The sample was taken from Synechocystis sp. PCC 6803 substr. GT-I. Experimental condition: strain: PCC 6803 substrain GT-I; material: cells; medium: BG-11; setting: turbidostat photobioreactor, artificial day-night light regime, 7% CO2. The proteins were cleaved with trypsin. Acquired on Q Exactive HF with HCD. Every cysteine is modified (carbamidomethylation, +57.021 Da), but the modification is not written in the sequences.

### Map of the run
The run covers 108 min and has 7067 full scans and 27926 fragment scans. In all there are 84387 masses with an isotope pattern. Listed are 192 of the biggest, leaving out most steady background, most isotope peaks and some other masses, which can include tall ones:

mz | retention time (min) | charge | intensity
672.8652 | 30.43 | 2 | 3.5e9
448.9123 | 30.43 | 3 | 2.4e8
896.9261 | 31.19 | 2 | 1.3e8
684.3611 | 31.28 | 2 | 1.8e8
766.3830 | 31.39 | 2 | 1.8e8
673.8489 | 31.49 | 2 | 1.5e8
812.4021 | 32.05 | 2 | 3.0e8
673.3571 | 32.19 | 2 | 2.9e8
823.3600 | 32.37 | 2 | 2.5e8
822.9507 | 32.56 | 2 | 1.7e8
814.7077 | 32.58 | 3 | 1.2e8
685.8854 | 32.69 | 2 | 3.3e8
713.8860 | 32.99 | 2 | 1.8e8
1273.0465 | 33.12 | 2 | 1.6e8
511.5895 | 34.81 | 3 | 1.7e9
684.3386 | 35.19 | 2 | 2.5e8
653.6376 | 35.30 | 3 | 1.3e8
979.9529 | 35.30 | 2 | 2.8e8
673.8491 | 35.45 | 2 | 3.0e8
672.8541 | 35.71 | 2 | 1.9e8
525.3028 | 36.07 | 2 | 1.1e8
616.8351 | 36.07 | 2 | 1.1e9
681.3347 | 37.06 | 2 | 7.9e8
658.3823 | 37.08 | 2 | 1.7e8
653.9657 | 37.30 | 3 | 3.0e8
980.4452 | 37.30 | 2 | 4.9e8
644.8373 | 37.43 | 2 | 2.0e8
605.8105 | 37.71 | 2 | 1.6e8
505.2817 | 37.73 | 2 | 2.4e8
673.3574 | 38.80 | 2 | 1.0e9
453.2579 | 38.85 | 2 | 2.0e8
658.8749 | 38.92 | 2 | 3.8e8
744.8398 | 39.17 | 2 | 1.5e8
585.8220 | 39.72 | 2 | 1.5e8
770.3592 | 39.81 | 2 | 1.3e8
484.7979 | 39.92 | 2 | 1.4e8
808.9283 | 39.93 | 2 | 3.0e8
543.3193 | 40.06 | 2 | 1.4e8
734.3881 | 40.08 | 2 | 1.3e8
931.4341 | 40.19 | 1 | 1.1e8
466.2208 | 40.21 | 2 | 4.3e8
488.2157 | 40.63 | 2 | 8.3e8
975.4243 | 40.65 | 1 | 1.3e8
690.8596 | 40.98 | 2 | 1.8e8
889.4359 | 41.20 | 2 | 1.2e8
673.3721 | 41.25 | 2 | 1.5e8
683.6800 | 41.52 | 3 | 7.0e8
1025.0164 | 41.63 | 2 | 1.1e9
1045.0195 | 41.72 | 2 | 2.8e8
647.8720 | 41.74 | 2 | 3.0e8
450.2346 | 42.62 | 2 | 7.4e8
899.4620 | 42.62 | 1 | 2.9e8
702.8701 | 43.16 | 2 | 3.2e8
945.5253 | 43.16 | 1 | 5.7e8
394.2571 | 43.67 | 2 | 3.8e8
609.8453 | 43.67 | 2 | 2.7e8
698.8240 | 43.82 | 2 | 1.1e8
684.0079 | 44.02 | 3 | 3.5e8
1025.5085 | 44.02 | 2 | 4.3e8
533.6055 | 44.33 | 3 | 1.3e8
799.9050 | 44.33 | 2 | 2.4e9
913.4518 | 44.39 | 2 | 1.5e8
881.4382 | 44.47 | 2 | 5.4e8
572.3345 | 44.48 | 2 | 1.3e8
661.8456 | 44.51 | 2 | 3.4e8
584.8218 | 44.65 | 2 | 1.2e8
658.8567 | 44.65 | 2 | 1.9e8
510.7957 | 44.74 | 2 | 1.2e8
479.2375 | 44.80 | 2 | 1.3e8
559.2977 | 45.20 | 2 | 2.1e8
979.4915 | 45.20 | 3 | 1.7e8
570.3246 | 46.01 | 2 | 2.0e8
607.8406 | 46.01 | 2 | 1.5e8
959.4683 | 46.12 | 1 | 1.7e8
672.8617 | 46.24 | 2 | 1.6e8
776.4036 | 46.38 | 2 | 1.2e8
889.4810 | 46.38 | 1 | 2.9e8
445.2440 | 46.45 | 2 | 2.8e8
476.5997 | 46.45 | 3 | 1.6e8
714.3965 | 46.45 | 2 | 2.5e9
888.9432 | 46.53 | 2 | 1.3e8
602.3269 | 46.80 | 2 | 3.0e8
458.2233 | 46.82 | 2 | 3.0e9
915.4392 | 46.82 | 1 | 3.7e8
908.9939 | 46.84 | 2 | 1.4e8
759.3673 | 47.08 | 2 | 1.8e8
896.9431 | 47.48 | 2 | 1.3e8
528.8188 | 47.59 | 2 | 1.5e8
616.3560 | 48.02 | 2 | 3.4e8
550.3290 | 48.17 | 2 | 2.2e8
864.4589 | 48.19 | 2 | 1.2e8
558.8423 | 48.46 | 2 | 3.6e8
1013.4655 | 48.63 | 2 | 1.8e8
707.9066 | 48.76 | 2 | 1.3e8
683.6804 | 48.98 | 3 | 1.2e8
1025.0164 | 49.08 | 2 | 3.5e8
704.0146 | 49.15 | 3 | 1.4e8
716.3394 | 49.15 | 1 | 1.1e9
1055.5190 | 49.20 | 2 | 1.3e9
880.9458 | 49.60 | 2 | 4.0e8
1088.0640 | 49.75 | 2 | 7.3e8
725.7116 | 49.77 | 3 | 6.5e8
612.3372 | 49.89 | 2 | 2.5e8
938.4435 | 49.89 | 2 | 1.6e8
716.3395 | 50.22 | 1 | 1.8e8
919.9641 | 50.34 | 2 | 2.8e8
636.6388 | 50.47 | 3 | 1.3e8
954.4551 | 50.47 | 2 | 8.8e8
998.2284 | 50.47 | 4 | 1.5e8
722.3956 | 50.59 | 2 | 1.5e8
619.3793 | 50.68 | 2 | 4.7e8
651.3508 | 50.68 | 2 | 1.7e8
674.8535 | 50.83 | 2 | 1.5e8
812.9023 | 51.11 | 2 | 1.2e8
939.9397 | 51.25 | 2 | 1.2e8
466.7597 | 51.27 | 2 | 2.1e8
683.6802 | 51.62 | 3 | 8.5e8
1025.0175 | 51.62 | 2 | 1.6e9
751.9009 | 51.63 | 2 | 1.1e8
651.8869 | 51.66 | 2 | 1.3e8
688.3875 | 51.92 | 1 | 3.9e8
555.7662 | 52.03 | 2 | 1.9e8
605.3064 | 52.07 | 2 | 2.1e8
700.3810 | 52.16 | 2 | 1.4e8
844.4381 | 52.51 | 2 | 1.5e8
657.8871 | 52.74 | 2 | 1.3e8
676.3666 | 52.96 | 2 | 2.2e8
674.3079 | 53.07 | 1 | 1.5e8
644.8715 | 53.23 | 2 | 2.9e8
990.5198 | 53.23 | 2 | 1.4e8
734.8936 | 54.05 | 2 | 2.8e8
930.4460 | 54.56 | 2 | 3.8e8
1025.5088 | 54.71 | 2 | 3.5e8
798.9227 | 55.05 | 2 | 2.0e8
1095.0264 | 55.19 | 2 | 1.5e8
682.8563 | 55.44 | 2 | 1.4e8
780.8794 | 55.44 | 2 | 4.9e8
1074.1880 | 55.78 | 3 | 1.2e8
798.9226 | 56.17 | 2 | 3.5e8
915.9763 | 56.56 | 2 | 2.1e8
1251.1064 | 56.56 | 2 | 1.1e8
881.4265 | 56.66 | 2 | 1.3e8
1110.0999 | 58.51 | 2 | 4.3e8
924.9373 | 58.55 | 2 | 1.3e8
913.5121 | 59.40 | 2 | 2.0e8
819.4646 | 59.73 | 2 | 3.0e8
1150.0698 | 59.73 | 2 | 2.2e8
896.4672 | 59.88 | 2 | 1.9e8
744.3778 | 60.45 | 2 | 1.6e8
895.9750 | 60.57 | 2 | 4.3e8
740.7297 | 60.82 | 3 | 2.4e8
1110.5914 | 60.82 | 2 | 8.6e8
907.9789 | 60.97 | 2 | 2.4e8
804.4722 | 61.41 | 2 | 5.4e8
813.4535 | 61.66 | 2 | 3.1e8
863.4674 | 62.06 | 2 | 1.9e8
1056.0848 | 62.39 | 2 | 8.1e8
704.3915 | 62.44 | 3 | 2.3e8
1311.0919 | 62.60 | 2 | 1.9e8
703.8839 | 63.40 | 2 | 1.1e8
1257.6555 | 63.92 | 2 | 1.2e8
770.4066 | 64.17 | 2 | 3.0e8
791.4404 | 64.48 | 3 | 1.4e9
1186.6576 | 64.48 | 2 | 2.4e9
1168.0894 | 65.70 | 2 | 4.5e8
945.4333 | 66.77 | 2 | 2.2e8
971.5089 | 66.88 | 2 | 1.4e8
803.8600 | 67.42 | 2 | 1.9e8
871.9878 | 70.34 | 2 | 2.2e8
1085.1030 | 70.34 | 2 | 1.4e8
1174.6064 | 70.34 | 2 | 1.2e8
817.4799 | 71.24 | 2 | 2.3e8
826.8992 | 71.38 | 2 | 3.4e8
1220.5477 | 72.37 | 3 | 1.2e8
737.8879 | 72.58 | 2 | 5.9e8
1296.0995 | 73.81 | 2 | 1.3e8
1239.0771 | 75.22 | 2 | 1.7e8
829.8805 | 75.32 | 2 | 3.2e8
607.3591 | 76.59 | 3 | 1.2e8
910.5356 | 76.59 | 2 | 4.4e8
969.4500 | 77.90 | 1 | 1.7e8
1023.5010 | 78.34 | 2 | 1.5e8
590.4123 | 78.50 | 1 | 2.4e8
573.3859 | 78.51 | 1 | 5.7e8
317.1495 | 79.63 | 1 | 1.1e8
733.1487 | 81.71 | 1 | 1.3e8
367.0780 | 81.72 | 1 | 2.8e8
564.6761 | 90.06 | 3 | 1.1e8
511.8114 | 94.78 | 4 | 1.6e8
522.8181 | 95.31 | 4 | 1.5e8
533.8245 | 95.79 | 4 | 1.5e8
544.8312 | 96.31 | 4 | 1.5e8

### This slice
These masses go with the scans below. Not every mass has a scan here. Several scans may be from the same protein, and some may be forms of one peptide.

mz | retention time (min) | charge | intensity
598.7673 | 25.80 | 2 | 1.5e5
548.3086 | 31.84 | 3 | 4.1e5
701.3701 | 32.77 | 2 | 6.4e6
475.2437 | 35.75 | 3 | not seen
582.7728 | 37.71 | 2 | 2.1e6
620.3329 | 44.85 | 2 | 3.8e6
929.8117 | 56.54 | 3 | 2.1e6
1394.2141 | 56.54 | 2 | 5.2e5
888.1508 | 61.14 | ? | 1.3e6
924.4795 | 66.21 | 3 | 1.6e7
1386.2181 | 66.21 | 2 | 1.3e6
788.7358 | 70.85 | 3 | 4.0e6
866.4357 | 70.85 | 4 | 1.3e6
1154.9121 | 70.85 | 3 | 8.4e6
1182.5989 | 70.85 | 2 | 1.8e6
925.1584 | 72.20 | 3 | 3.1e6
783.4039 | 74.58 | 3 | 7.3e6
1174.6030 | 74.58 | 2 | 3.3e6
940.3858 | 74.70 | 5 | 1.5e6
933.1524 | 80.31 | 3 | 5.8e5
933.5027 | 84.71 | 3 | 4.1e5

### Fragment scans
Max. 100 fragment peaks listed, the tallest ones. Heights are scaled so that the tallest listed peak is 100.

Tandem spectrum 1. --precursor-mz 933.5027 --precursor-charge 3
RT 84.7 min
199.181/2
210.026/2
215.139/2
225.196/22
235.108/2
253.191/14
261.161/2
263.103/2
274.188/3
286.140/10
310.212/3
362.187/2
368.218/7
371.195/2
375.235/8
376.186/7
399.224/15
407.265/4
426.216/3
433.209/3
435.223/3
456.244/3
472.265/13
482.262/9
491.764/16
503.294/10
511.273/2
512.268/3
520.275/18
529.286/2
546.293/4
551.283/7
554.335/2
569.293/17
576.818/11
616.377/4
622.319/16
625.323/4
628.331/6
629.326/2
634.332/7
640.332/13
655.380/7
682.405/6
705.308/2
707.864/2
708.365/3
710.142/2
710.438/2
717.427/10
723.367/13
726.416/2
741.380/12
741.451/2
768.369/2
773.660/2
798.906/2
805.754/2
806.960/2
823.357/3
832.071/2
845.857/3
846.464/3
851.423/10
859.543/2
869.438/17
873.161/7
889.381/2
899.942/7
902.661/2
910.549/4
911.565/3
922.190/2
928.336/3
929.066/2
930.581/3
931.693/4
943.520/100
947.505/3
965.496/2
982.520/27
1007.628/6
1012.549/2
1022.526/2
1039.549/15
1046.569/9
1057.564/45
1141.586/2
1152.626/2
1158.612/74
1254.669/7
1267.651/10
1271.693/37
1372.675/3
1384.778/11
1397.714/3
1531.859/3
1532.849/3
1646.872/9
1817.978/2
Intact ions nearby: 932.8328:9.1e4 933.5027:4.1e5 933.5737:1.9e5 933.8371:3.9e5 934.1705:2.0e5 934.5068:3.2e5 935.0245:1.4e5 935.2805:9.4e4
Top hit: (+26)-ILDNSATQLGLDFLITNPETLQTVR
Confidence: leaning, 80%
Other candidates: other, doubtful, 20%
Fragment matches: 215.139 [internal IT]; 225.196 [a2]; 235.108 [internal DF-CO]; 253.191 [b2]; 261.161 [internal FL]; 263.103 [internal DF]; 274.188 [y2]; 286.140 [internal GLD]; 368.218 [b3]; 375.235 [y3]; 376.186 [internal LDF]; 399.224 [internal LGLD]; 433.209 [internal GLDF]; 472.265 [y8 2+]; 482.262 [b4]; 503.294 [y4]; 520.275 [y9-H2O 2+]; 529.286 [y9 2+]; 551.283 [b5-H2O]; 569.293 [b5]; 616.377 [y5]; 622.319 [b6-H2O]; 640.332 [b6]; 717.427 [y6]; 723.367 [b7-H2O]; 741.380 [b7]; 846.464 [y7]; 851.423 [b8-H2O]; 869.438 [b8]; 943.520 [y8]; 965.496 [b9-NH3]; 982.520 [b9]; 1039.549 [b10]; 1057.564 [y9]; 1141.586 [y10-NH3]; 1152.626 [b11]; 1158.612 [y10]; 1254.669 [y11-NH3]; 1267.651 [b12]; 1271.693 [y11]; 1384.778 [y12]; 1531.859 [y13]; 1646.872 [y14]

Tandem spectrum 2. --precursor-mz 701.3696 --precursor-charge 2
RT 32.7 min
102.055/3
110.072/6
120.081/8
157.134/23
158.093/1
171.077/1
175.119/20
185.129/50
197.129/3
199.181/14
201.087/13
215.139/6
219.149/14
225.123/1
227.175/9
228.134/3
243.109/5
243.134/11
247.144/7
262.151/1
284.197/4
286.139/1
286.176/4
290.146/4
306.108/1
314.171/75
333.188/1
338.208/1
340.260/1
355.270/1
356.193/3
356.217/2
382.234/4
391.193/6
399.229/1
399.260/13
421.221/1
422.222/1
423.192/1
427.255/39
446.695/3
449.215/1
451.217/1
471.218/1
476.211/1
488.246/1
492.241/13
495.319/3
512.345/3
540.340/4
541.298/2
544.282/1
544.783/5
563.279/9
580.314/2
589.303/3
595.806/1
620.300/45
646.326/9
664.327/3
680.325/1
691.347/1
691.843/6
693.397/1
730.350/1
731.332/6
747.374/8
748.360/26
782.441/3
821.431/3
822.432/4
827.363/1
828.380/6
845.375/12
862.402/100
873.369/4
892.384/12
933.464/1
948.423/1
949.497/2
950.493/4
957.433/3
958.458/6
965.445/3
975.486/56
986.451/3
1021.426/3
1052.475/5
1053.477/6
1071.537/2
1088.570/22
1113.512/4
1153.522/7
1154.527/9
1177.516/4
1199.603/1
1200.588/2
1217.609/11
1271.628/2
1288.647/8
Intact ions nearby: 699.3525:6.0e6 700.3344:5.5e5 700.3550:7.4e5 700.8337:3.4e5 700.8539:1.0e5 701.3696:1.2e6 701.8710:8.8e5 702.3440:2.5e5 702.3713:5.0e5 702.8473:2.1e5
Top hit: IAELINQGATTDR
Confidence: confident, 99%
Fragment matches: 102.055 [imm. E]; 157.134 [a2]; 158.093 [y1-NH3]; 175.119 [y1]; 185.129 [b2]; 199.181 [internal LI-CO]; 201.087 [internal AE]; 215.139 [internal EL-CO]; 225.123 [internal EL-H2O]; 227.175 [internal LI]; 228.134 [internal IN]; 243.109 [internal NQ]; 243.134 [internal EL]; 286.176 [a3]; 290.146 [y2]; 314.171 [b3]; 338.208 [internal ELI-H2O]; 356.193 [internal INQ]; 356.217 [internal ELI]; 391.193 [y3]; 399.260 [a4]; 423.192 [y8-NH3 2+]; 427.255 [b4]; 488.246 [y9 2+]; 492.241 [y4]; 512.345 [a5]; 540.340 [b5]; 544.783 [y10 2+]; 563.279 [y5]; 620.300 [y6]; 730.350 [y7-H2O]; 731.332 [y7-NH3]; 748.360 [y7]; 782.441 [b7]; 822.432 [b8-NH3]; 845.375 [y8-NH3]; 862.402 [y8]; 958.458 [y9-NH3]; 975.486 [y9]; 1071.537 [y10-NH3]; 1088.570 [y10]; 1199.603 [y11-H2O]; 1200.588 [y11-NH3]; 1217.609 [y11]; 1271.628 [y12-NH3]; 1288.647 [y12]

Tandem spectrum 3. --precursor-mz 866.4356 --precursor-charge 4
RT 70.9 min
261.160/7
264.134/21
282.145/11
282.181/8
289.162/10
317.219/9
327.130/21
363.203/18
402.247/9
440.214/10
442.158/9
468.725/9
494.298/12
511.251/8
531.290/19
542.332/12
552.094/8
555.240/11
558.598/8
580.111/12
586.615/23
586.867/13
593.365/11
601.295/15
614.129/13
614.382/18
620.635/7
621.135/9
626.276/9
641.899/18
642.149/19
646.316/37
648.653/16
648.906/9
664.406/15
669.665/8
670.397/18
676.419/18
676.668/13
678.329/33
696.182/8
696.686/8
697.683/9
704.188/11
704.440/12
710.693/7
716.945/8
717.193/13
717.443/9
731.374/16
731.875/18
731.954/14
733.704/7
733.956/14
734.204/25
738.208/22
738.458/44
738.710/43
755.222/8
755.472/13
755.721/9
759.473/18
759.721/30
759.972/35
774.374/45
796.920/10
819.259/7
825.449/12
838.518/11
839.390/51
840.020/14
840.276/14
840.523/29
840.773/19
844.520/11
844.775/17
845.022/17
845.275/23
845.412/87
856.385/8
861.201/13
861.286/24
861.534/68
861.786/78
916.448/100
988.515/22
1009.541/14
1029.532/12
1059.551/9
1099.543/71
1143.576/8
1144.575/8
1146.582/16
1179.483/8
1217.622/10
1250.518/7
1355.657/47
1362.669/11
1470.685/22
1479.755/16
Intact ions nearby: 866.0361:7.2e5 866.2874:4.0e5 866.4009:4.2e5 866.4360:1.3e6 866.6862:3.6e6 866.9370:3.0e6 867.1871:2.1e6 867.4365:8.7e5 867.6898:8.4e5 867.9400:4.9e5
Top hit: FLPLAQQEGDPPSVLVAMVDPDNLAAQDELNR
Confidence: confident, 99%
Fragment matches: 261.160 [b2]; 264.134 [internal PPS-H2O]; 282.145 [internal PPS]; 282.181 [internal PLA]; 289.162 [y2]; 327.130 [internal PDN]; 402.247 [y3]; 440.214 [internal PDNL]; 442.158 [internal DPDN]; 494.298 [internal PPSVL]; 511.251 [internal PDNLA]; 531.290 [y4]; 542.332 [b5]; 593.365 [internal PPSVLV]; 646.316 [y5]; 670.397 [b6]; 678.329 [y12 2+]; 774.374 [y6]; 845.412 [y7]; 916.448 [y8]; 1029.532 [y9]; 1099.543 [b10]; 1143.576 [y10]; 1144.575 [y10 isotope]; 1355.657 [y12]; 1362.669 [b13-H2O]; 1470.685 [y13]; 1479.755 [b14]

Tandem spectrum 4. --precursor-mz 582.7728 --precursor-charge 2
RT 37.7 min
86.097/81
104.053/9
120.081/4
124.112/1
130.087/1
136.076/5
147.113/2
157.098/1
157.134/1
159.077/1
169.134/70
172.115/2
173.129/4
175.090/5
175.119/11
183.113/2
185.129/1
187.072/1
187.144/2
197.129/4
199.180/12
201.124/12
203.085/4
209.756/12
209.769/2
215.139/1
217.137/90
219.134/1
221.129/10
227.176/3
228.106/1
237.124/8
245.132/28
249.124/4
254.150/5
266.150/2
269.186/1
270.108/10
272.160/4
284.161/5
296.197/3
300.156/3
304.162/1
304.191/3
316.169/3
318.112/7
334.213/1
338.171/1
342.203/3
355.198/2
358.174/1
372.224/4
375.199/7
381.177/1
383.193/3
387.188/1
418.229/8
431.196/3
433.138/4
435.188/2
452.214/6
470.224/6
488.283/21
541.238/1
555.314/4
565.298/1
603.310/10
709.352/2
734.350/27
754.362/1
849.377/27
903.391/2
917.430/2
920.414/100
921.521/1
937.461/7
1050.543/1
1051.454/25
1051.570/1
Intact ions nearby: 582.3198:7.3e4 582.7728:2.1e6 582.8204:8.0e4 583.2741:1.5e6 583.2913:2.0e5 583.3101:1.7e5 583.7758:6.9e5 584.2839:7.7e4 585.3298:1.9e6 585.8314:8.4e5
Top hit: IMADMDIAER
Confidence: confident, 99%
Fragment matches: 86.097 [imm. L/I]; 104.053 [imm. M]; 157.134 [internal IA-CO]; 159.077 [internal AD-CO]; 175.090 [internal MA-CO]; 175.119 [y1]; 185.129 [internal IA]; 187.072 [internal AD]; 203.085 [internal MA]; 217.137 [a2]; 245.132 [b2]; 300.156 [internal DIA]; 304.162 [y2]; 316.169 [b3]; 318.112 [internal MAD]; 358.174 [y3-NH3]; 375.199 [y3]; 431.196 [b4]; 433.138 [internal ADMD]; 488.283 [y4]; 603.310 [y5]; 734.350 [y6]; 849.377 [y7]; 903.391 [y8-NH3]; 920.414 [y8]; 1051.454 [y9]

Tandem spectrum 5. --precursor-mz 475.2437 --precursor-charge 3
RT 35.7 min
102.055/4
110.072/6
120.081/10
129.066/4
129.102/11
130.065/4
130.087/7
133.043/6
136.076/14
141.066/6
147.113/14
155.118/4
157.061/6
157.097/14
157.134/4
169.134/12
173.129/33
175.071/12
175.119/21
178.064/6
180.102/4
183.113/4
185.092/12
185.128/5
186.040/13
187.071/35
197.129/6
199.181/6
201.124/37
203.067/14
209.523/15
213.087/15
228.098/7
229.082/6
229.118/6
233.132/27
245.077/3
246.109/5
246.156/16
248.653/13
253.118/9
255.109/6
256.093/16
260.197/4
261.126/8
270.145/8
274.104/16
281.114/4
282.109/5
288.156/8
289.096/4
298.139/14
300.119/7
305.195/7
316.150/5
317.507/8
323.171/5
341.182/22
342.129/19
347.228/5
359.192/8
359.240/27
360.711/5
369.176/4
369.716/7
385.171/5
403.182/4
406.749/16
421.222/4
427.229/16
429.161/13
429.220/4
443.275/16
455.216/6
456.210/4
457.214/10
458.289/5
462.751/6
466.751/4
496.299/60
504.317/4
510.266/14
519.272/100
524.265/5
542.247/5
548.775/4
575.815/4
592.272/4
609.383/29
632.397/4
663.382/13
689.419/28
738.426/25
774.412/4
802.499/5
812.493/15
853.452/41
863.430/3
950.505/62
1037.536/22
Top hit: AN(deam)SLSPDEIHLAR
Confidence: confident, 98%
Fragment matches: 102.055 [imm. E]; 110.072 [imm. H]; 157.097 [internal SP-CO]; 157.134 [internal LA-CO]; 173.129 [internal SL-CO]; 175.071 [internal N(deam)S-CO]; 175.119 [y1]; 183.113 [internal SL-H2O]; 185.092 [internal SP]; 185.128 [internal LA]; 187.071 [b2]; 201.124 [internal SL]; 203.067 [internal N(deam)S]; 213.087 [internal PD]; 245.077 [internal DE]; 246.109 [a3]; 246.156 [y2]; 248.653 [y4 2+]; 256.093 [b3-H2O]; 270.145 [internal SLS-H2O]; 274.104 [b3]; 282.109 [internal SPD-H2O]; 288.156 [internal SLS]; 298.139 [internal N(deam)SL-H2O]; 300.119 [internal SPD]; 305.195 [y5 2+]; 316.150 [internal N(deam)SL]; 342.129 [internal PDE]; 359.240 [y3]; 360.711 [y6-H2O 2+]; 369.176 [b4-H2O]; 369.716 [y6 2+]; 403.182 [internal N(deam)SLS]; 427.229 [y7 2+]; 429.161 [internal SPDE]; 455.216 [internal PDEI]; 456.210 [b5-H2O]; 466.751 [y8-H2O 2+]; 496.299 [y4]; 510.266 [y9-H2O 2+]; 519.272 [y9 2+]; 575.815 [y10 2+]; 592.272 [internal PDEIH]; 609.383 [y5]; 738.426 [y6]; 853.452 [y7]; 950.505 [y8]; 1037.536 [y9]

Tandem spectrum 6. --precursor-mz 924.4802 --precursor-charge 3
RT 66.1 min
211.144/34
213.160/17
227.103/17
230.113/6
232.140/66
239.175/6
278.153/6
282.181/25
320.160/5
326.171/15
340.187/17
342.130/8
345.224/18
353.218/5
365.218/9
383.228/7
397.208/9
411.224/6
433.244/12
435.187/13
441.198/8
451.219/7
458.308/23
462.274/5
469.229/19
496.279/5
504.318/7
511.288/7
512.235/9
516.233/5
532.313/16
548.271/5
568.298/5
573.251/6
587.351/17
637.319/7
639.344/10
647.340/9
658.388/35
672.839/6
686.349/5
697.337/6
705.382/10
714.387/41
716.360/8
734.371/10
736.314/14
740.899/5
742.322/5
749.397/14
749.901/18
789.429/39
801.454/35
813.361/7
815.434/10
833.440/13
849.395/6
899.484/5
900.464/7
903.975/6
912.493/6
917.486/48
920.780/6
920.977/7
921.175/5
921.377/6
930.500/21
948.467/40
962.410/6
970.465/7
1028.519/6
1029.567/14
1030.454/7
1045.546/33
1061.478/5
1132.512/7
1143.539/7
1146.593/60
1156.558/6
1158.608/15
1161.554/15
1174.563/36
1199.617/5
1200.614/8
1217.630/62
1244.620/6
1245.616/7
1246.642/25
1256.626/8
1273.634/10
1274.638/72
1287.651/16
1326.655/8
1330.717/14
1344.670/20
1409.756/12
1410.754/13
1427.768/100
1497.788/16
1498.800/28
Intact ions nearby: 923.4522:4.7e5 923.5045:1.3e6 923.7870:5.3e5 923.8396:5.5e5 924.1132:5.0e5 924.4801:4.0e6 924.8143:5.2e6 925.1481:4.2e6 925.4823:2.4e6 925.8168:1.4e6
Top hit: VLYGVDSVDPEVAPIATQQMAELIGR
Confidence: confident, 99%
Fragment matches: 211.144 [internal PI]; 213.160 [b2]; 227.103 [internal PE]; 230.113 [internal TQ]; 232.140 [y2]; 282.181 [internal API]; 320.160 [internal YGV]; 326.171 [internal PEV]; 342.130 [internal DPE]; 345.224 [y3]; 353.218 [internal APIA]; 383.228 [internal PIAT]; 397.208 [internal PEVA]; 433.244 [b4]; 435.187 [internal YGVD]; 441.198 [internal VDPE]; 458.308 [y4]; 504.318 [a5]; 511.288 [internal PIATQ]; 532.313 [b5]; 587.351 [y5]; 639.344 [internal PIATQQ]; 647.340 [b6]; 658.388 [y6]; 705.382 [y13-H2O 2+]; 714.387 [y13 2+]; 716.360 [b7-H2O]; 734.371 [b7]; 740.899 [y14-H2O 2+]; 749.901 [y14 2+]; 789.429 [y7]; 815.434 [b8-H2O]; 833.440 [b8]; 899.484 [y8-H2O]; 900.464 [y8-NH3]; 903.975 [y17-NH3 2+]; 912.493 [y17 2+]; 917.486 [y8]; 948.467 [b9]; 1028.519 [y9-NH3]; 1045.546 [y9]; 1146.593 [y10]; 1156.558 [b11-H2O]; 1174.563 [b11]; 1199.617 [y11-H2O]; 1200.614 [y11-NH3]; 1217.630 [y11]; 1273.634 [b12]; 1326.655 [b13-H2O]; 1330.717 [y12]; 1344.670 [b13]; 1409.756 [y13-H2O]; 1410.754 [y13-H2O isotope]; 1427.768 [y13]; 1498.800 [y14]

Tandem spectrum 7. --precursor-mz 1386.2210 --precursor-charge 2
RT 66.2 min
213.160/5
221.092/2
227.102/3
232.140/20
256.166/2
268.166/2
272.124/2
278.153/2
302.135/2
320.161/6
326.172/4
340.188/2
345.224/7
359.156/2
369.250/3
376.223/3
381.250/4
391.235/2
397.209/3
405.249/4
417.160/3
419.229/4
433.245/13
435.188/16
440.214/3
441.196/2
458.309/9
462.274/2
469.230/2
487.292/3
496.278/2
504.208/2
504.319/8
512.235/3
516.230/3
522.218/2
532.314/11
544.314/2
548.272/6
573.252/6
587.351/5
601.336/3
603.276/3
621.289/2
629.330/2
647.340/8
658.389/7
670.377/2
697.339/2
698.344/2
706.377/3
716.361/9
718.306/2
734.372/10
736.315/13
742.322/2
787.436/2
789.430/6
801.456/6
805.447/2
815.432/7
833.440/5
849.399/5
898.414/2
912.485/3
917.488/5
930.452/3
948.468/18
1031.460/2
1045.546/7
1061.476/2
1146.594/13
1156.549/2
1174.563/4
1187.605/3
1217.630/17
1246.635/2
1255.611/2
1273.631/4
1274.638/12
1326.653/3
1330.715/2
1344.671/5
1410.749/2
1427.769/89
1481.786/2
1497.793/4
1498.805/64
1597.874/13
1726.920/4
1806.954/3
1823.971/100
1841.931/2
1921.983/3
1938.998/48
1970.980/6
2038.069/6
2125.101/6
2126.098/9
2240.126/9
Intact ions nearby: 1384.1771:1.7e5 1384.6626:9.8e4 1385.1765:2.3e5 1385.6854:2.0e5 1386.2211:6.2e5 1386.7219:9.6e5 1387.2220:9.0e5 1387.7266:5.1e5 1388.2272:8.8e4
Same neutral mass as scan 6, in a different charge state and at about the same time. Shared peaks include scan 6's y8, y9, y10, y11, y12, y13, y14 and y17 2+.
Top hit: VLYGVDSVDPEVAPIATQQMAELIGR
Confidence: confident, 99%
Fragment matches: 213.160 [b2]; 221.092 [internal YG]; 227.102 [internal PE]; 232.140 [y2]; 268.166 [internal VAP]; 272.124 [internal GVD]; 302.135 [internal VDS]; 320.161 [internal YGV]; 326.172 [internal PEV]; 345.224 [y3]; 359.156 [internal GVDS]; 376.223 [b3]; 381.250 [internal VAPI]; 397.209 [internal PEVA]; 405.249 [a4]; 417.160 [internal DSVD]; 433.245 [b4]; 435.188 [internal YGVD]; 441.196 [internal VDPE]; 458.309 [y4]; 504.319 [a5]; 532.314 [b5]; 587.351 [y5]; 629.330 [b6-H2O]; 647.340 [b6]; 658.389 [y6]; 706.377 [a7]; 716.361 [b7-H2O]; 734.372 [b7]; 789.430 [y7]; 805.447 [a8]; 815.432 [b8-H2O]; 833.440 [b8]; 912.485 [y17 2+]; 917.488 [y8]; 930.452 [b9-H2O]; 948.468 [b9]; 1045.546 [y9]; 1146.594 [y10]; 1156.549 [b11-H2O]; 1174.563 [b11]; 1217.630 [y11]; 1255.611 [b12-H2O]; 1273.631 [b12]; 1326.653 [b13-H2O]; 1330.715 [y12]; 1344.671 [b13]; 1410.749 [y13-NH3]; 1427.769 [y13]; 1481.786 [y14-NH3]; 1498.805 [y14]; 1597.874 [y15]; 1806.954 [y17-NH3]; 1823.971 [y17]; 1921.983 [y18-NH3]; 1938.998 [y18]; 2038.069 [y19]; 2125.101 [y20]; 2126.098 [y20 isotope]; 2240.126 [y21]

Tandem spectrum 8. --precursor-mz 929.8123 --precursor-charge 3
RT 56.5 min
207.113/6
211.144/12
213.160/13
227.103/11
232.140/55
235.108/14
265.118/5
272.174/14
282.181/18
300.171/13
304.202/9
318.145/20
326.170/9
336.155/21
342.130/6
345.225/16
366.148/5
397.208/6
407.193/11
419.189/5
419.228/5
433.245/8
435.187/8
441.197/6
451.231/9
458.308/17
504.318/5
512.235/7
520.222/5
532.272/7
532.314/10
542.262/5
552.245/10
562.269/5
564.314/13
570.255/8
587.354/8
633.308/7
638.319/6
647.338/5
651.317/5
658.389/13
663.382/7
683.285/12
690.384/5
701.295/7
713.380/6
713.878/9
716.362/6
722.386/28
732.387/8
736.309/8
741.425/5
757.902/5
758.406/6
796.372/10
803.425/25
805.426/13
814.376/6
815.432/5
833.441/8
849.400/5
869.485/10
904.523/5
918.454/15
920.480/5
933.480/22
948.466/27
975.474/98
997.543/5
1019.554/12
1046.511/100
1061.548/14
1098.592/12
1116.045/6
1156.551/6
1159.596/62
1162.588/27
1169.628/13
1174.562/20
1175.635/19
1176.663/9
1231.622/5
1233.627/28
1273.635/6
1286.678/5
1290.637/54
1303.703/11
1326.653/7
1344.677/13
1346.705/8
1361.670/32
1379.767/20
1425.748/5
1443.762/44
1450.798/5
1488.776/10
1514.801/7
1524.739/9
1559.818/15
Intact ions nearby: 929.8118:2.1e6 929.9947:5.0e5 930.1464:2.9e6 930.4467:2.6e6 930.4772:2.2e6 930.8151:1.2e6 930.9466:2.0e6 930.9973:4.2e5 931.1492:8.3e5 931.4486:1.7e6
Relative to scan 7, this peptide measures about 15.99 Da heavier. Recurring here: that scan's b11, b12, b13, y2, y3, y4, y5 and y6. Moved by the same mass: scan 7's y7 to 805.426, y8 to 933.480, y9 to 1061.548, y10 to 1162.588, y11 to 1233.627.
Top hit: VLYGVDSVDPEVAPIATQQM(ox)AELIGR
Confidence: confident, 99%
Fragment matches: 213.160 [b2]; 232.140 [y2]; 282.181 [internal API]; 326.170 [internal PEV]; 342.130 [internal DPE]; 345.225 [y3]; 397.208 [internal PEVA]; 433.245 [b4]; 435.187 [internal YGVD]; 441.197 [internal VDPE]; 458.308 [y4]; 504.318 [a5]; 532.314 [b5]; 587.354 [y5]; 647.338 [b6]; 658.389 [y6]; 690.384 [y13-CH4SO 2+]; 713.380 [y13-H2O 2+]; 713.878 [y13-NH3 2+]; 716.362 [b7-H2O]; 722.386 [y13 2+]; 741.425 [y7-CH4SO]; 757.902 [y14 2+]; 758.406 [y14 2+ isotope]; 805.426 [y7]; 815.432 [b8-H2O]; 833.441 [b8]; 869.485 [y8-CH4SO]; 920.480 [y17 2+]; 933.480 [y8]; 948.466 [b9]; 997.543 [y9-CH4SO]; 1061.548 [y9]; 1098.592 [y10-CH4SO]; 1156.551 [b11-H2O]; 1162.588 [y10]; 1169.628 [y11-CH4SO]; 1174.562 [b11]; 1233.627 [y11]; 1273.635 [b12]; 1326.653 [b13-H2O]; 1344.677 [b13]; 1346.705 [y12]; 1379.767 [y13-CH4SO]; 1425.748 [y13-H2O]; 1443.762 [y13]; 1450.798 [y14-CH4SO]; 1514.801 [y14]
Probable co-eluting peptide: YATYAMLAGDASILDER/2 at m/z 930.44, with 235.108 [b2]; 336.155 [b3]; 419.189 [y3]; 532.272 [y4]; 570.255 [b5]; 701.295 [b6]; 732.387 [y6]; 803.425 [y7]; 814.376 [b7]; 918.454 [y8]; 975.474 [y9]; 1046.511 [y10]; 1159.596 [y11]; 1290.637 [y12]; 1361.670 [y13]; 1524.739 [y14]

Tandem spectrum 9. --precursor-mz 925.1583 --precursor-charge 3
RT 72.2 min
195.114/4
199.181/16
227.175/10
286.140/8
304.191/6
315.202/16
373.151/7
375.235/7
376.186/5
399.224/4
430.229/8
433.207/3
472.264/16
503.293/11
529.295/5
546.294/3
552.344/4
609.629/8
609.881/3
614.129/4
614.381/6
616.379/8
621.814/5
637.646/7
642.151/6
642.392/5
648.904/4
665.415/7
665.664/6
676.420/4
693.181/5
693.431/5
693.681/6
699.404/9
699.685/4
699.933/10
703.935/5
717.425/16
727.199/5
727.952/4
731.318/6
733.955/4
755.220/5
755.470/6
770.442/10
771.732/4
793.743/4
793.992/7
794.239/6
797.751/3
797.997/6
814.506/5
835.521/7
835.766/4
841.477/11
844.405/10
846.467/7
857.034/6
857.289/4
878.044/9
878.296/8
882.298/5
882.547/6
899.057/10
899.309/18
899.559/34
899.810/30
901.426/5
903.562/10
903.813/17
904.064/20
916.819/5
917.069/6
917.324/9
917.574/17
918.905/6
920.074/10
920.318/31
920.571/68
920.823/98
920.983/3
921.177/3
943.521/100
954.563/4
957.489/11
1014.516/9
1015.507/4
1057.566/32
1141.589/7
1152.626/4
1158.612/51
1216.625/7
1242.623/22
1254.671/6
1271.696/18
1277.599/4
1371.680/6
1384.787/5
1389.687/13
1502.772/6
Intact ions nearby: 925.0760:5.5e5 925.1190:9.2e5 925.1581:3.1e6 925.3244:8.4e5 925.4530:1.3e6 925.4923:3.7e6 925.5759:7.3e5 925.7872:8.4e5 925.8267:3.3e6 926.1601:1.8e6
Top hit: ILDN(deam)SATQLGLDFLITNPETLQTVR
Confidence: leaning, 80%
Other candidates: ILDNSATQ(deam)LGLDFLITNPETLQTVR, doubtful, 15%
The peaks do not settle the modification site.
Fragment matches, taking the likeliest candidate: 199.181 [a2]; 227.175 [b2]; 286.140 [internal GLD]; 375.235 [y3]; 376.186 [internal LDF]; 399.224 [internal LGLD]; 433.207 [internal GLDF]; 472.264 [y8 2+]; 503.293 [y4]; 616.379 [y5]; 717.425 [y6]; 844.405 [b8]; 846.467 [y7]; 943.521 [y8]; 957.489 [b9]; 1014.516 [b10]; 1057.566 [y9]; 1141.589 [y10-NH3]; 1158.612 [y10]; 1242.623 [b12]; 1254.671 [y11-NH3]; 1271.696 [y11]; 1371.680 [b13-H2O]; 1384.787 [y12]; 1389.687 [b13]; 1502.772 [b14]

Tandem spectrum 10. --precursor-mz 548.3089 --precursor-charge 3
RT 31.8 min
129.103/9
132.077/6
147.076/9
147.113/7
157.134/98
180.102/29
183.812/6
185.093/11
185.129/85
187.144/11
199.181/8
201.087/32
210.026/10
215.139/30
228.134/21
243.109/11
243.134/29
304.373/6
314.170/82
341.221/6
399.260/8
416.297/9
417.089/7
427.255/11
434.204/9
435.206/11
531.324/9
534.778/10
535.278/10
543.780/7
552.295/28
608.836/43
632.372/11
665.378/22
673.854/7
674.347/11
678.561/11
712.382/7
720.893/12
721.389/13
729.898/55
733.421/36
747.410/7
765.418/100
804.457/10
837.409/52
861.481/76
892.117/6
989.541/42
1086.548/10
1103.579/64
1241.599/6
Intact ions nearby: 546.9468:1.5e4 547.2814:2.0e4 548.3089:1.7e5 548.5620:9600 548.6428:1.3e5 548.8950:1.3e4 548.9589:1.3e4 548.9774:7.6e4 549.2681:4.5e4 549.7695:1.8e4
Relative to scan 2, the neutral mass is about 241.18 Da heavier. Shared peaks include scan 2's b2, b3 and b4. Moved by the same mass: scan 2's y1 to 416.297 (y3 here), y2 to 531.324 (y4 here), y3 to 632.372 (y5 here), y4 to 733.421 (y6 here), y5 to 804.457 (y7 here).
Top hit: IAELINQGATTDRIK
Confidence: confident, 99%
Fragment matches: 129.103 [y1-H2O]; 147.113 [y1]; 157.134 [a2]; 185.129 [b2]; 201.087 [internal AE]; 215.139 [internal EL-CO]; 228.134 [internal IN]; 243.109 [internal NQ]; 243.134 [internal EL]; 314.170 [b3]; 341.221 [internal LIN]; 399.260 [a4]; 416.297 [y3]; 427.255 [b4]; 531.324 [y4]; 543.780 [y10-NH3 2+]; 552.295 [y10 2+]; 608.836 [y11 2+]; 632.372 [y5]; 665.378 [y12 2+]; 720.893 [y13-H2O 2+]; 721.389 [y13-NH3 2+]; 729.898 [y13 2+]; 733.421 [y6]; 765.418 [y14 2+]; 804.457 [y7]; 861.481 [y8]; 989.541 [y9]; 1086.548 [y10-NH3]; 1103.579 [y10]

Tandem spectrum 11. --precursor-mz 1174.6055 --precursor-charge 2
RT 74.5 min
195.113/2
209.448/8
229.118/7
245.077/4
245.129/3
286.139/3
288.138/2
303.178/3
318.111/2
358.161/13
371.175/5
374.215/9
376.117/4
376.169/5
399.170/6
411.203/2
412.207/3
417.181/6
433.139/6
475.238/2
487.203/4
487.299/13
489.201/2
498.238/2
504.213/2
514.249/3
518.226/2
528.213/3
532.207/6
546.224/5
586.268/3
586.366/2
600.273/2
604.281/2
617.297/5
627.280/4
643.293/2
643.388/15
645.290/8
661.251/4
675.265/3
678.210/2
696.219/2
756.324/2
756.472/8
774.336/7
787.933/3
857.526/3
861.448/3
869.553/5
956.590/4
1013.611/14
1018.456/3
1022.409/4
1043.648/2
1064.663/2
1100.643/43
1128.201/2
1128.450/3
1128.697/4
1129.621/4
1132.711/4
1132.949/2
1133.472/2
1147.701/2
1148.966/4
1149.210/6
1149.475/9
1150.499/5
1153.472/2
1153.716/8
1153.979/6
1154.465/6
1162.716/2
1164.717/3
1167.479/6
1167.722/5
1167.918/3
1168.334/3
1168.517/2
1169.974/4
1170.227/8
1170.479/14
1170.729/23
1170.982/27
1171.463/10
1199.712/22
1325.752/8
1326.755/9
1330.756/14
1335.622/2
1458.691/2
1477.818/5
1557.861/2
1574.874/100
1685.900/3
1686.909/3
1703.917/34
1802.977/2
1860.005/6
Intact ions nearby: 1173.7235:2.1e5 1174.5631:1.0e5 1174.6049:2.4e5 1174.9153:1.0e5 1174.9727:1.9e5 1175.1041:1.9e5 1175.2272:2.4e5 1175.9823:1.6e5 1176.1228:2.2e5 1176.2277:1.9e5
Top hit: LDEMGVEPFMVSGSLLGVLAQR
Confidence: confident, 99%
Fragment matches: 229.118 [b2]; 245.077 [internal DE]; 245.129 [internal PF]; 286.139 [internal GVE]; 288.138 [internal MGV]; 303.178 [y2]; 318.111 [internal EMG]; 358.161 [b3]; 374.215 [y3]; 376.117 [internal DEM]; 376.169 [internal PFM]; 417.181 [internal EMGV]; 433.139 [internal DEMG]; 475.238 [internal PFMV]; 487.299 [y4]; 489.201 [b4]; 518.226 [a5]; 528.213 [b5-H2O]; 546.224 [b5]; 586.366 [y5]; 617.297 [a6]; 627.280 [b6-H2O]; 643.388 [y6]; 645.290 [b6]; 756.324 [b7-H2O]; 756.472 [y7]; 774.336 [b7]; 787.933 [y15 2+]; 869.553 [y8]; 956.590 [y9]; 1013.611 [y10]; 1018.456 [b9]; 1100.643 [y11]; 1199.712 [y12]; 1330.756 [y13]; 1477.818 [y14]; 1574.874 [y15]; 1685.900 [y16-H2O]; 1686.909 [y16-H2O isotope]; 1703.917 [y16]; 1802.977 [y17]; 1860.005 [y18]

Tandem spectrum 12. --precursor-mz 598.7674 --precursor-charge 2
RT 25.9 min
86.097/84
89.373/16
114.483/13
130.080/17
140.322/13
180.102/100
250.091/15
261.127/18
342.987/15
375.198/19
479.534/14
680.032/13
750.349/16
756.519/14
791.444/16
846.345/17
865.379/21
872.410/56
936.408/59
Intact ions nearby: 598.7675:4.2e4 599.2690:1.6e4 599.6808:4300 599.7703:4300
Top hit: IM(ox)ADM(ox)DIAER
Confidence: fairly confident, 90%
Fragment matches: 86.097 [imm. L/I]; 261.127 [b2]; 375.198 [y3]; 750.349 [y6]; 865.379 [y7]; 872.410 [y8-CH4SO]; 936.408 [y8]

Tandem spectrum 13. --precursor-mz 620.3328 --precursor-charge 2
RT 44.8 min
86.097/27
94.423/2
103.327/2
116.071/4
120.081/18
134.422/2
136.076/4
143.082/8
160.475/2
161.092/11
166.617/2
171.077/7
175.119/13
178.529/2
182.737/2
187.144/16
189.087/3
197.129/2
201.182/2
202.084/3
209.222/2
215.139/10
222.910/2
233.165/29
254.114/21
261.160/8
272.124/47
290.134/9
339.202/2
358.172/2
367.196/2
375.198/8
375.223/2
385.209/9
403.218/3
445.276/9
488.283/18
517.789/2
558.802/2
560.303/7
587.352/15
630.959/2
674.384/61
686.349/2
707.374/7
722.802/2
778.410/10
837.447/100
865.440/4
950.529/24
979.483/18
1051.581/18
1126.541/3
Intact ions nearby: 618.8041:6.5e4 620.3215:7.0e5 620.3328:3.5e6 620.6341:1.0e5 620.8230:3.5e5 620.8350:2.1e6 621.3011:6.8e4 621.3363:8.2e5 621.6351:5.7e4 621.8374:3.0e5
Top hit: STTLYSVLAER
Confidence: confident, 99%
Fragment matches: 86.097 [imm. L/I]; 136.076 [imm. Y]; 161.092 [a2]; 171.077 [b2-H2O]; 175.119 [y1]; 187.144 [internal TL-CO]; 189.087 [b2]; 197.129 [internal TL-H2O]; 215.139 [internal TL]; 272.124 [b3-H2O]; 290.134 [b3]; 358.172 [y3-NH3]; 375.198 [y3]; 375.223 [a4]; 385.209 [b4-H2O]; 403.218 [b4]; 488.283 [y4]; 587.352 [y5]; 674.384 [y6]; 837.447 [y7]; 950.529 [y8]; 1051.581 [y9]

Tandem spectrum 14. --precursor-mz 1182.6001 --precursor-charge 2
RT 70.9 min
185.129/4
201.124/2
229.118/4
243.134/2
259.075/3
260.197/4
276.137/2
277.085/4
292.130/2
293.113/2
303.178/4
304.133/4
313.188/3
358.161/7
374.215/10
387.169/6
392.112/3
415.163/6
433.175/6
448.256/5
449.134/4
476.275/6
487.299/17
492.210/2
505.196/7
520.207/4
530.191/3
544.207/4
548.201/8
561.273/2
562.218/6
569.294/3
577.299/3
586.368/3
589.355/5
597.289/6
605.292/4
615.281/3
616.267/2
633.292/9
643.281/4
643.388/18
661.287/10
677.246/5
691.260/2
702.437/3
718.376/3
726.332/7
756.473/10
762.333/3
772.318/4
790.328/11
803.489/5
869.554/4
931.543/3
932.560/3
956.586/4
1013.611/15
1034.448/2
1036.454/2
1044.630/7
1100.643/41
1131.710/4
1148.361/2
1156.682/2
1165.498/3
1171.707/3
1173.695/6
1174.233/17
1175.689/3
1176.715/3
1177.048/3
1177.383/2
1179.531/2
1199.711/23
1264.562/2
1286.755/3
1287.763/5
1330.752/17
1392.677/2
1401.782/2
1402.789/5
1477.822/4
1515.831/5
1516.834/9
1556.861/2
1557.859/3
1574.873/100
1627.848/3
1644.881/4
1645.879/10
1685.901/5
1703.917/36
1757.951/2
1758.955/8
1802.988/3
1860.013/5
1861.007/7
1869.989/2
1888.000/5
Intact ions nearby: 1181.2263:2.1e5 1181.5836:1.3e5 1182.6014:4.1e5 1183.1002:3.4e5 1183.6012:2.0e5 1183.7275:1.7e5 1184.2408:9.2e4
Compared with scan 11, the neutral mass is about 15.99 Da heavier. Shared peaks include scan 11's y11, y12, y13, y14, y15, y16, y17 and y18. Moved by the same mass: that scan's b4 to 505.196, b5 to 562.218, b6 to 661.287, b7 to 790.328, b9 to 1034.448.
Top hit: LDEM(ox)GVEPFMVSGSLLGVLAQR
Confidence: confident, 99%
Fragment matches: 201.124 [a2]; 229.118 [b2]; 259.075 [internal EM(ox)-H2O]; 277.085 [internal EM(ox)]; 303.178 [y2]; 304.133 [internal M(ox)GV]; 358.161 [b3]; 374.215 [y3]; 392.112 [internal DEM(ox)]; 433.175 [internal EM(ox)GV]; 449.134 [internal DEM(ox)G]; 487.299 [y4]; 505.196 [b4]; 544.207 [b5-H2O]; 562.218 [b5]; 586.368 [y5]; 597.289 [b6-CH4SO]; 633.292 [a6]; 643.281 [b6-H2O]; 643.388 [y6]; 661.287 [b6]; 726.332 [b7-CH4SO]; 756.473 [y7]; 762.333 [a7]; 772.318 [b7-H2O]; 790.328 [b7]; 869.554 [y8]; 956.586 [y9]; 1013.611 [y10]; 1034.448 [b9]; 1100.643 [y11]; 1165.498 [b10]; 1199.711 [y12]; 1264.562 [b11]; 1330.752 [y13]; 1477.822 [y14]; 1556.861 [y15-H2O]; 1557.859 [y15-NH3]; 1574.873 [y15]; 1685.901 [y16-H2O]; 1703.917 [y16]; 1802.988 [y17]; 1860.013 [y18]; 1861.007 [y18 isotope]
Probable co-eluting peptide: LAAGYELENDLELQTLLSELK/2 at m/z 1181.62, with 185.129 [b2]; 260.197 [y2]; 313.188 [b4]; 476.275 [y4]; 589.355 [y5]; 605.292 [b6]; 702.437 [y6]; 718.376 [b7]; 803.489 [y7]; 931.543 [y8]; 1044.630 [y9]; 1286.755 [y11]; 1401.782 [y12]; 1515.831 [y13]; 1757.951 [y15]

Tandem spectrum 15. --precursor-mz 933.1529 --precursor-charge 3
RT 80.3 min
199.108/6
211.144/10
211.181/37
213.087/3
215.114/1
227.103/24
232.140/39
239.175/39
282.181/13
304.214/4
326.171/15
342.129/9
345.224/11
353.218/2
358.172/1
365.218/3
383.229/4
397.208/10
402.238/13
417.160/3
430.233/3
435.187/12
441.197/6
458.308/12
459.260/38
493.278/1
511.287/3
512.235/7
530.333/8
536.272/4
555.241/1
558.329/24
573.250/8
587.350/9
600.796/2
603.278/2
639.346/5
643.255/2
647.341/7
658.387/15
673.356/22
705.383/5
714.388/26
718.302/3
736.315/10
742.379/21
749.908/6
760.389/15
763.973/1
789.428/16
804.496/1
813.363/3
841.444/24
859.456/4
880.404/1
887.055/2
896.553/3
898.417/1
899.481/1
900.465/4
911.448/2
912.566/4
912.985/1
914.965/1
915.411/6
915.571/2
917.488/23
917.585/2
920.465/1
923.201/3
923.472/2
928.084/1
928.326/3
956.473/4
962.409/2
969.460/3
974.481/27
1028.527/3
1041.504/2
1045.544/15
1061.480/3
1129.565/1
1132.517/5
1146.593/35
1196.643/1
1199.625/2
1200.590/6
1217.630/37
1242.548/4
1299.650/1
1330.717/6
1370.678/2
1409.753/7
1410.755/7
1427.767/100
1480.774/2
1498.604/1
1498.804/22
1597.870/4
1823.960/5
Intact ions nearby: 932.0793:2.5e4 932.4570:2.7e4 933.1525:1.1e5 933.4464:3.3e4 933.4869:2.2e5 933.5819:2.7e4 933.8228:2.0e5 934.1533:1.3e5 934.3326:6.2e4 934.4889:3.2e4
Relative to scan 7, the neutral mass is about 26.01 Da heavier. The peaks in common include that scan's y9, y10, y11, y12, y13, y14, y15 and y17. Moved by the same mass: scan 7's b2 to 239.175, b3 to 402.238, b4 to 459.260, b5 to 558.329, b6 to 673.356.
Top hit: (+26)-VLYGVDSVDPEVAPIATQQMAELIGR
Confidence: fairly confident, 90%
Fragment matches: 199.108 [internal PE-CO]; 211.144 [internal PI]; 211.181 [a2]; 213.087 [internal DP]; 215.114 [y2-NH3]; 227.103 [internal PE]; 232.140 [y2]; 239.175 [b2]; 282.181 [internal API]; 326.171 [internal PEV]; 342.129 [internal DPE]; 345.224 [y3]; 353.218 [internal APIA]; 358.172 [internal TQQ]; 383.229 [internal PIAT]; 397.208 [internal PEVA]; 402.238 [b3]; 417.160 [internal DSVD]; 435.187 [internal YGVD]; 441.197 [internal VDPE]; 458.308 [y4]; 459.260 [b4]; 511.287 [internal PIATQ]; 530.333 [a5]; 558.329 [b5]; 587.350 [y5]; 639.346 [internal PIATQQ]; 658.387 [y6]; 673.356 [b6]; 705.383 [y13-H2O 2+]; 714.388 [y13 2+]; 742.379 [b7-H2O]; 749.908 [y14 2+]; 760.389 [b7]; 789.428 [y7]; 841.444 [b8-H2O]; 859.456 [b8]; 899.481 [y8-H2O]; 900.465 [y8-NH3]; 917.488 [y8]; 956.473 [b9-H2O]; 974.481 [b9]; 1028.527 [y9-NH3]; 1045.544 [y9]; 1129.565 [y10-NH3]; 1146.593 [y10]; 1199.625 [y11-H2O]; 1217.630 [y11]; 1299.650 [b12]; 1330.717 [y12]; 1370.678 [b13]; 1409.753 [y13-H2O]; 1410.755 [y13-H2O isotope]; 1427.767 [y13]; 1498.804 [y14]; 1597.870 [y15]; 1823.960 [y17]

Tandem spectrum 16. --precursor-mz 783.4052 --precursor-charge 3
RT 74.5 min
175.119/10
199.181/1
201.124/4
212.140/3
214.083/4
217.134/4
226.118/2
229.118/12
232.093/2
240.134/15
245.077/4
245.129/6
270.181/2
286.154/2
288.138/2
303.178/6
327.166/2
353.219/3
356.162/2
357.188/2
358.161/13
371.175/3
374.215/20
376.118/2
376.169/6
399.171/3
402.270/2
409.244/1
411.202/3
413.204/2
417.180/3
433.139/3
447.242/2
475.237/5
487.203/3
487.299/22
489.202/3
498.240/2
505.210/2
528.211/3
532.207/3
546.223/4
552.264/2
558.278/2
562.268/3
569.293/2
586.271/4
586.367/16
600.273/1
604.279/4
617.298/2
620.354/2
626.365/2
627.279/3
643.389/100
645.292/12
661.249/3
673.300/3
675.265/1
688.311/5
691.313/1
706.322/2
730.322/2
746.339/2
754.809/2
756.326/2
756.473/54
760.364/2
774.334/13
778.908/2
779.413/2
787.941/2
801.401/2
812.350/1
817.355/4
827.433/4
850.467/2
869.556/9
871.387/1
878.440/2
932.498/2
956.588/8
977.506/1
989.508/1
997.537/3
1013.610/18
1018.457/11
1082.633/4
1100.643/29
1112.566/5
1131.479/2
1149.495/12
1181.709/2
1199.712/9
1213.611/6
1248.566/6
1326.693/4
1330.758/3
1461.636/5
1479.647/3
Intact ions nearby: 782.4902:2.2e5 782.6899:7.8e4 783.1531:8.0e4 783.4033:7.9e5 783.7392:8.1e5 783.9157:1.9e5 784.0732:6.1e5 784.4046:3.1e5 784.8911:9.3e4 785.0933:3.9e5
Same neutral mass as scan 11, in a different charge state and at about the same time. Shared peaks include that scan's y7, y8, y9, y10, y11, y12, y13 and y15 2+.
Top hit: LDEMGVEPFMVSGSLLGVLAQR
Confidence: confident, 99%
Fragment matches: 175.119 [y1]; 201.124 [a2]; 214.083 [internal SGS-H2O]; 217.134 [internal PF-CO]; 229.118 [b2]; 232.093 [internal SGS]; 245.077 [internal DE]; 245.129 [internal PF]; 270.181 [internal LGV]; 286.154 [y2-NH3]; 288.138 [internal MGV]; 303.178 [y2]; 357.188 [y3-NH3]; 358.161 [b3]; 374.215 [y3]; 376.118 [internal DEM]; 376.169 [internal PFM]; 417.180 [internal EMGV]; 433.139 [internal DEMG]; 475.237 [internal PFMV]; 487.299 [y4]; 489.202 [b4]; 505.210 [internal EPFM]; 528.211 [b5-H2O]; 546.223 [b5]; 562.268 [internal PFMVS]; 586.367 [y5]; 617.298 [a6]; 626.365 [y6-NH3]; 627.279 [b6-H2O]; 643.389 [y6]; 645.292 [b6]; 746.339 [a7]; 756.326 [b7-H2O]; 756.473 [y7]; 774.334 [b7]; 787.941 [y15 2+]; 869.556 [y8]; 871.387 [b8]; 956.588 [y9]; 1013.610 [y10]; 1018.457 [b9]; 1082.633 [y11-H2O]; 1100.643 [y11]; 1131.479 [b10-H2O]; 1149.495 [b10]; 1181.709 [y12-H2O]; 1199.712 [y12]; 1248.566 [b11]; 1330.758 [y13]; 1461.636 [b14-H2O]; 1479.647 [b14]

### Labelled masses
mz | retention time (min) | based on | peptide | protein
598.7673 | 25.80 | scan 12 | IM(ox)ADM(ox)DIAER | gspE
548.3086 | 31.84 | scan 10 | IAELINQGATTDRIK | gspE
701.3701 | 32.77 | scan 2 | IAELINQGATTDR | gspE
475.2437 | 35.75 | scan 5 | AN(deam)SLSPDEIHLAR | gspE
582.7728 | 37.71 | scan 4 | IMADMDIAER | gspE
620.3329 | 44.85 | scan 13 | STTLYSVLAER | gspE
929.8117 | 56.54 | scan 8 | VLYGVDSVDPEVAPIATQQM(ox)AELIGR | gspE
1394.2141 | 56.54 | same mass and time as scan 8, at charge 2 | VLYGVDSVDPEVAPIATQQM(ox)AELIGR | gspE
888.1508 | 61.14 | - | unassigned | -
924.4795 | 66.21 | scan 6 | VLYGVDSVDPEVAPIATQQMAELIGR | gspE
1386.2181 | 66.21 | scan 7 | VLYGVDSVDPEVAPIATQQMAELIGR | gspE
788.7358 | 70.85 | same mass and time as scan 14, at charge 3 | LDEM(ox)GVEPFMVSGSLLGVLAQR | gspE
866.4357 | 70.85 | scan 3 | FLPLAQQEGDPPSVLVAMVDPDNLAAQDELNR | gspE
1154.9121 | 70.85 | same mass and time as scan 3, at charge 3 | FLPLAQQEGDPPSVLVAMVDPDNLAAQDELNR | gspE
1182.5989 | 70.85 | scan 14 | LDEM(ox)GVEPFMVSGSLLGVLAQR | gspE
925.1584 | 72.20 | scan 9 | ILDN(deam)SATQLGLDFLITNPETLQTVR (site uncertain) | gspE
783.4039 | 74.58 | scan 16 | LDEMGVEPFMVSGSLLGVLAQR | gspE
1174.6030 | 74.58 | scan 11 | LDEMGVEPFMVSGSLLGVLAQR | gspE
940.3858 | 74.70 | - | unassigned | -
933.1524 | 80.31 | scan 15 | (+26)-VLYGVDSVDPEVAPIATQQMAELIGR | gspE
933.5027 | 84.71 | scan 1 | (+26)-ILDNSATQLGLDFLITNPETLQTVR (uncertain) | gspE, if the peptide is right

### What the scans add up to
- Scans 2, 3, 4, 5, 6, 7, 8, 9, 10, 11, 12, 13, 14, 15 and 16: 9 peptides of General secretion pathway protein E (gspE, Q55155). These scans cover residues 81-106, 118-149, 292-301, 337-361, 382-392, 481-502, 540-552 and 582-596 of its 672 residues. Scan 1 may belong here too.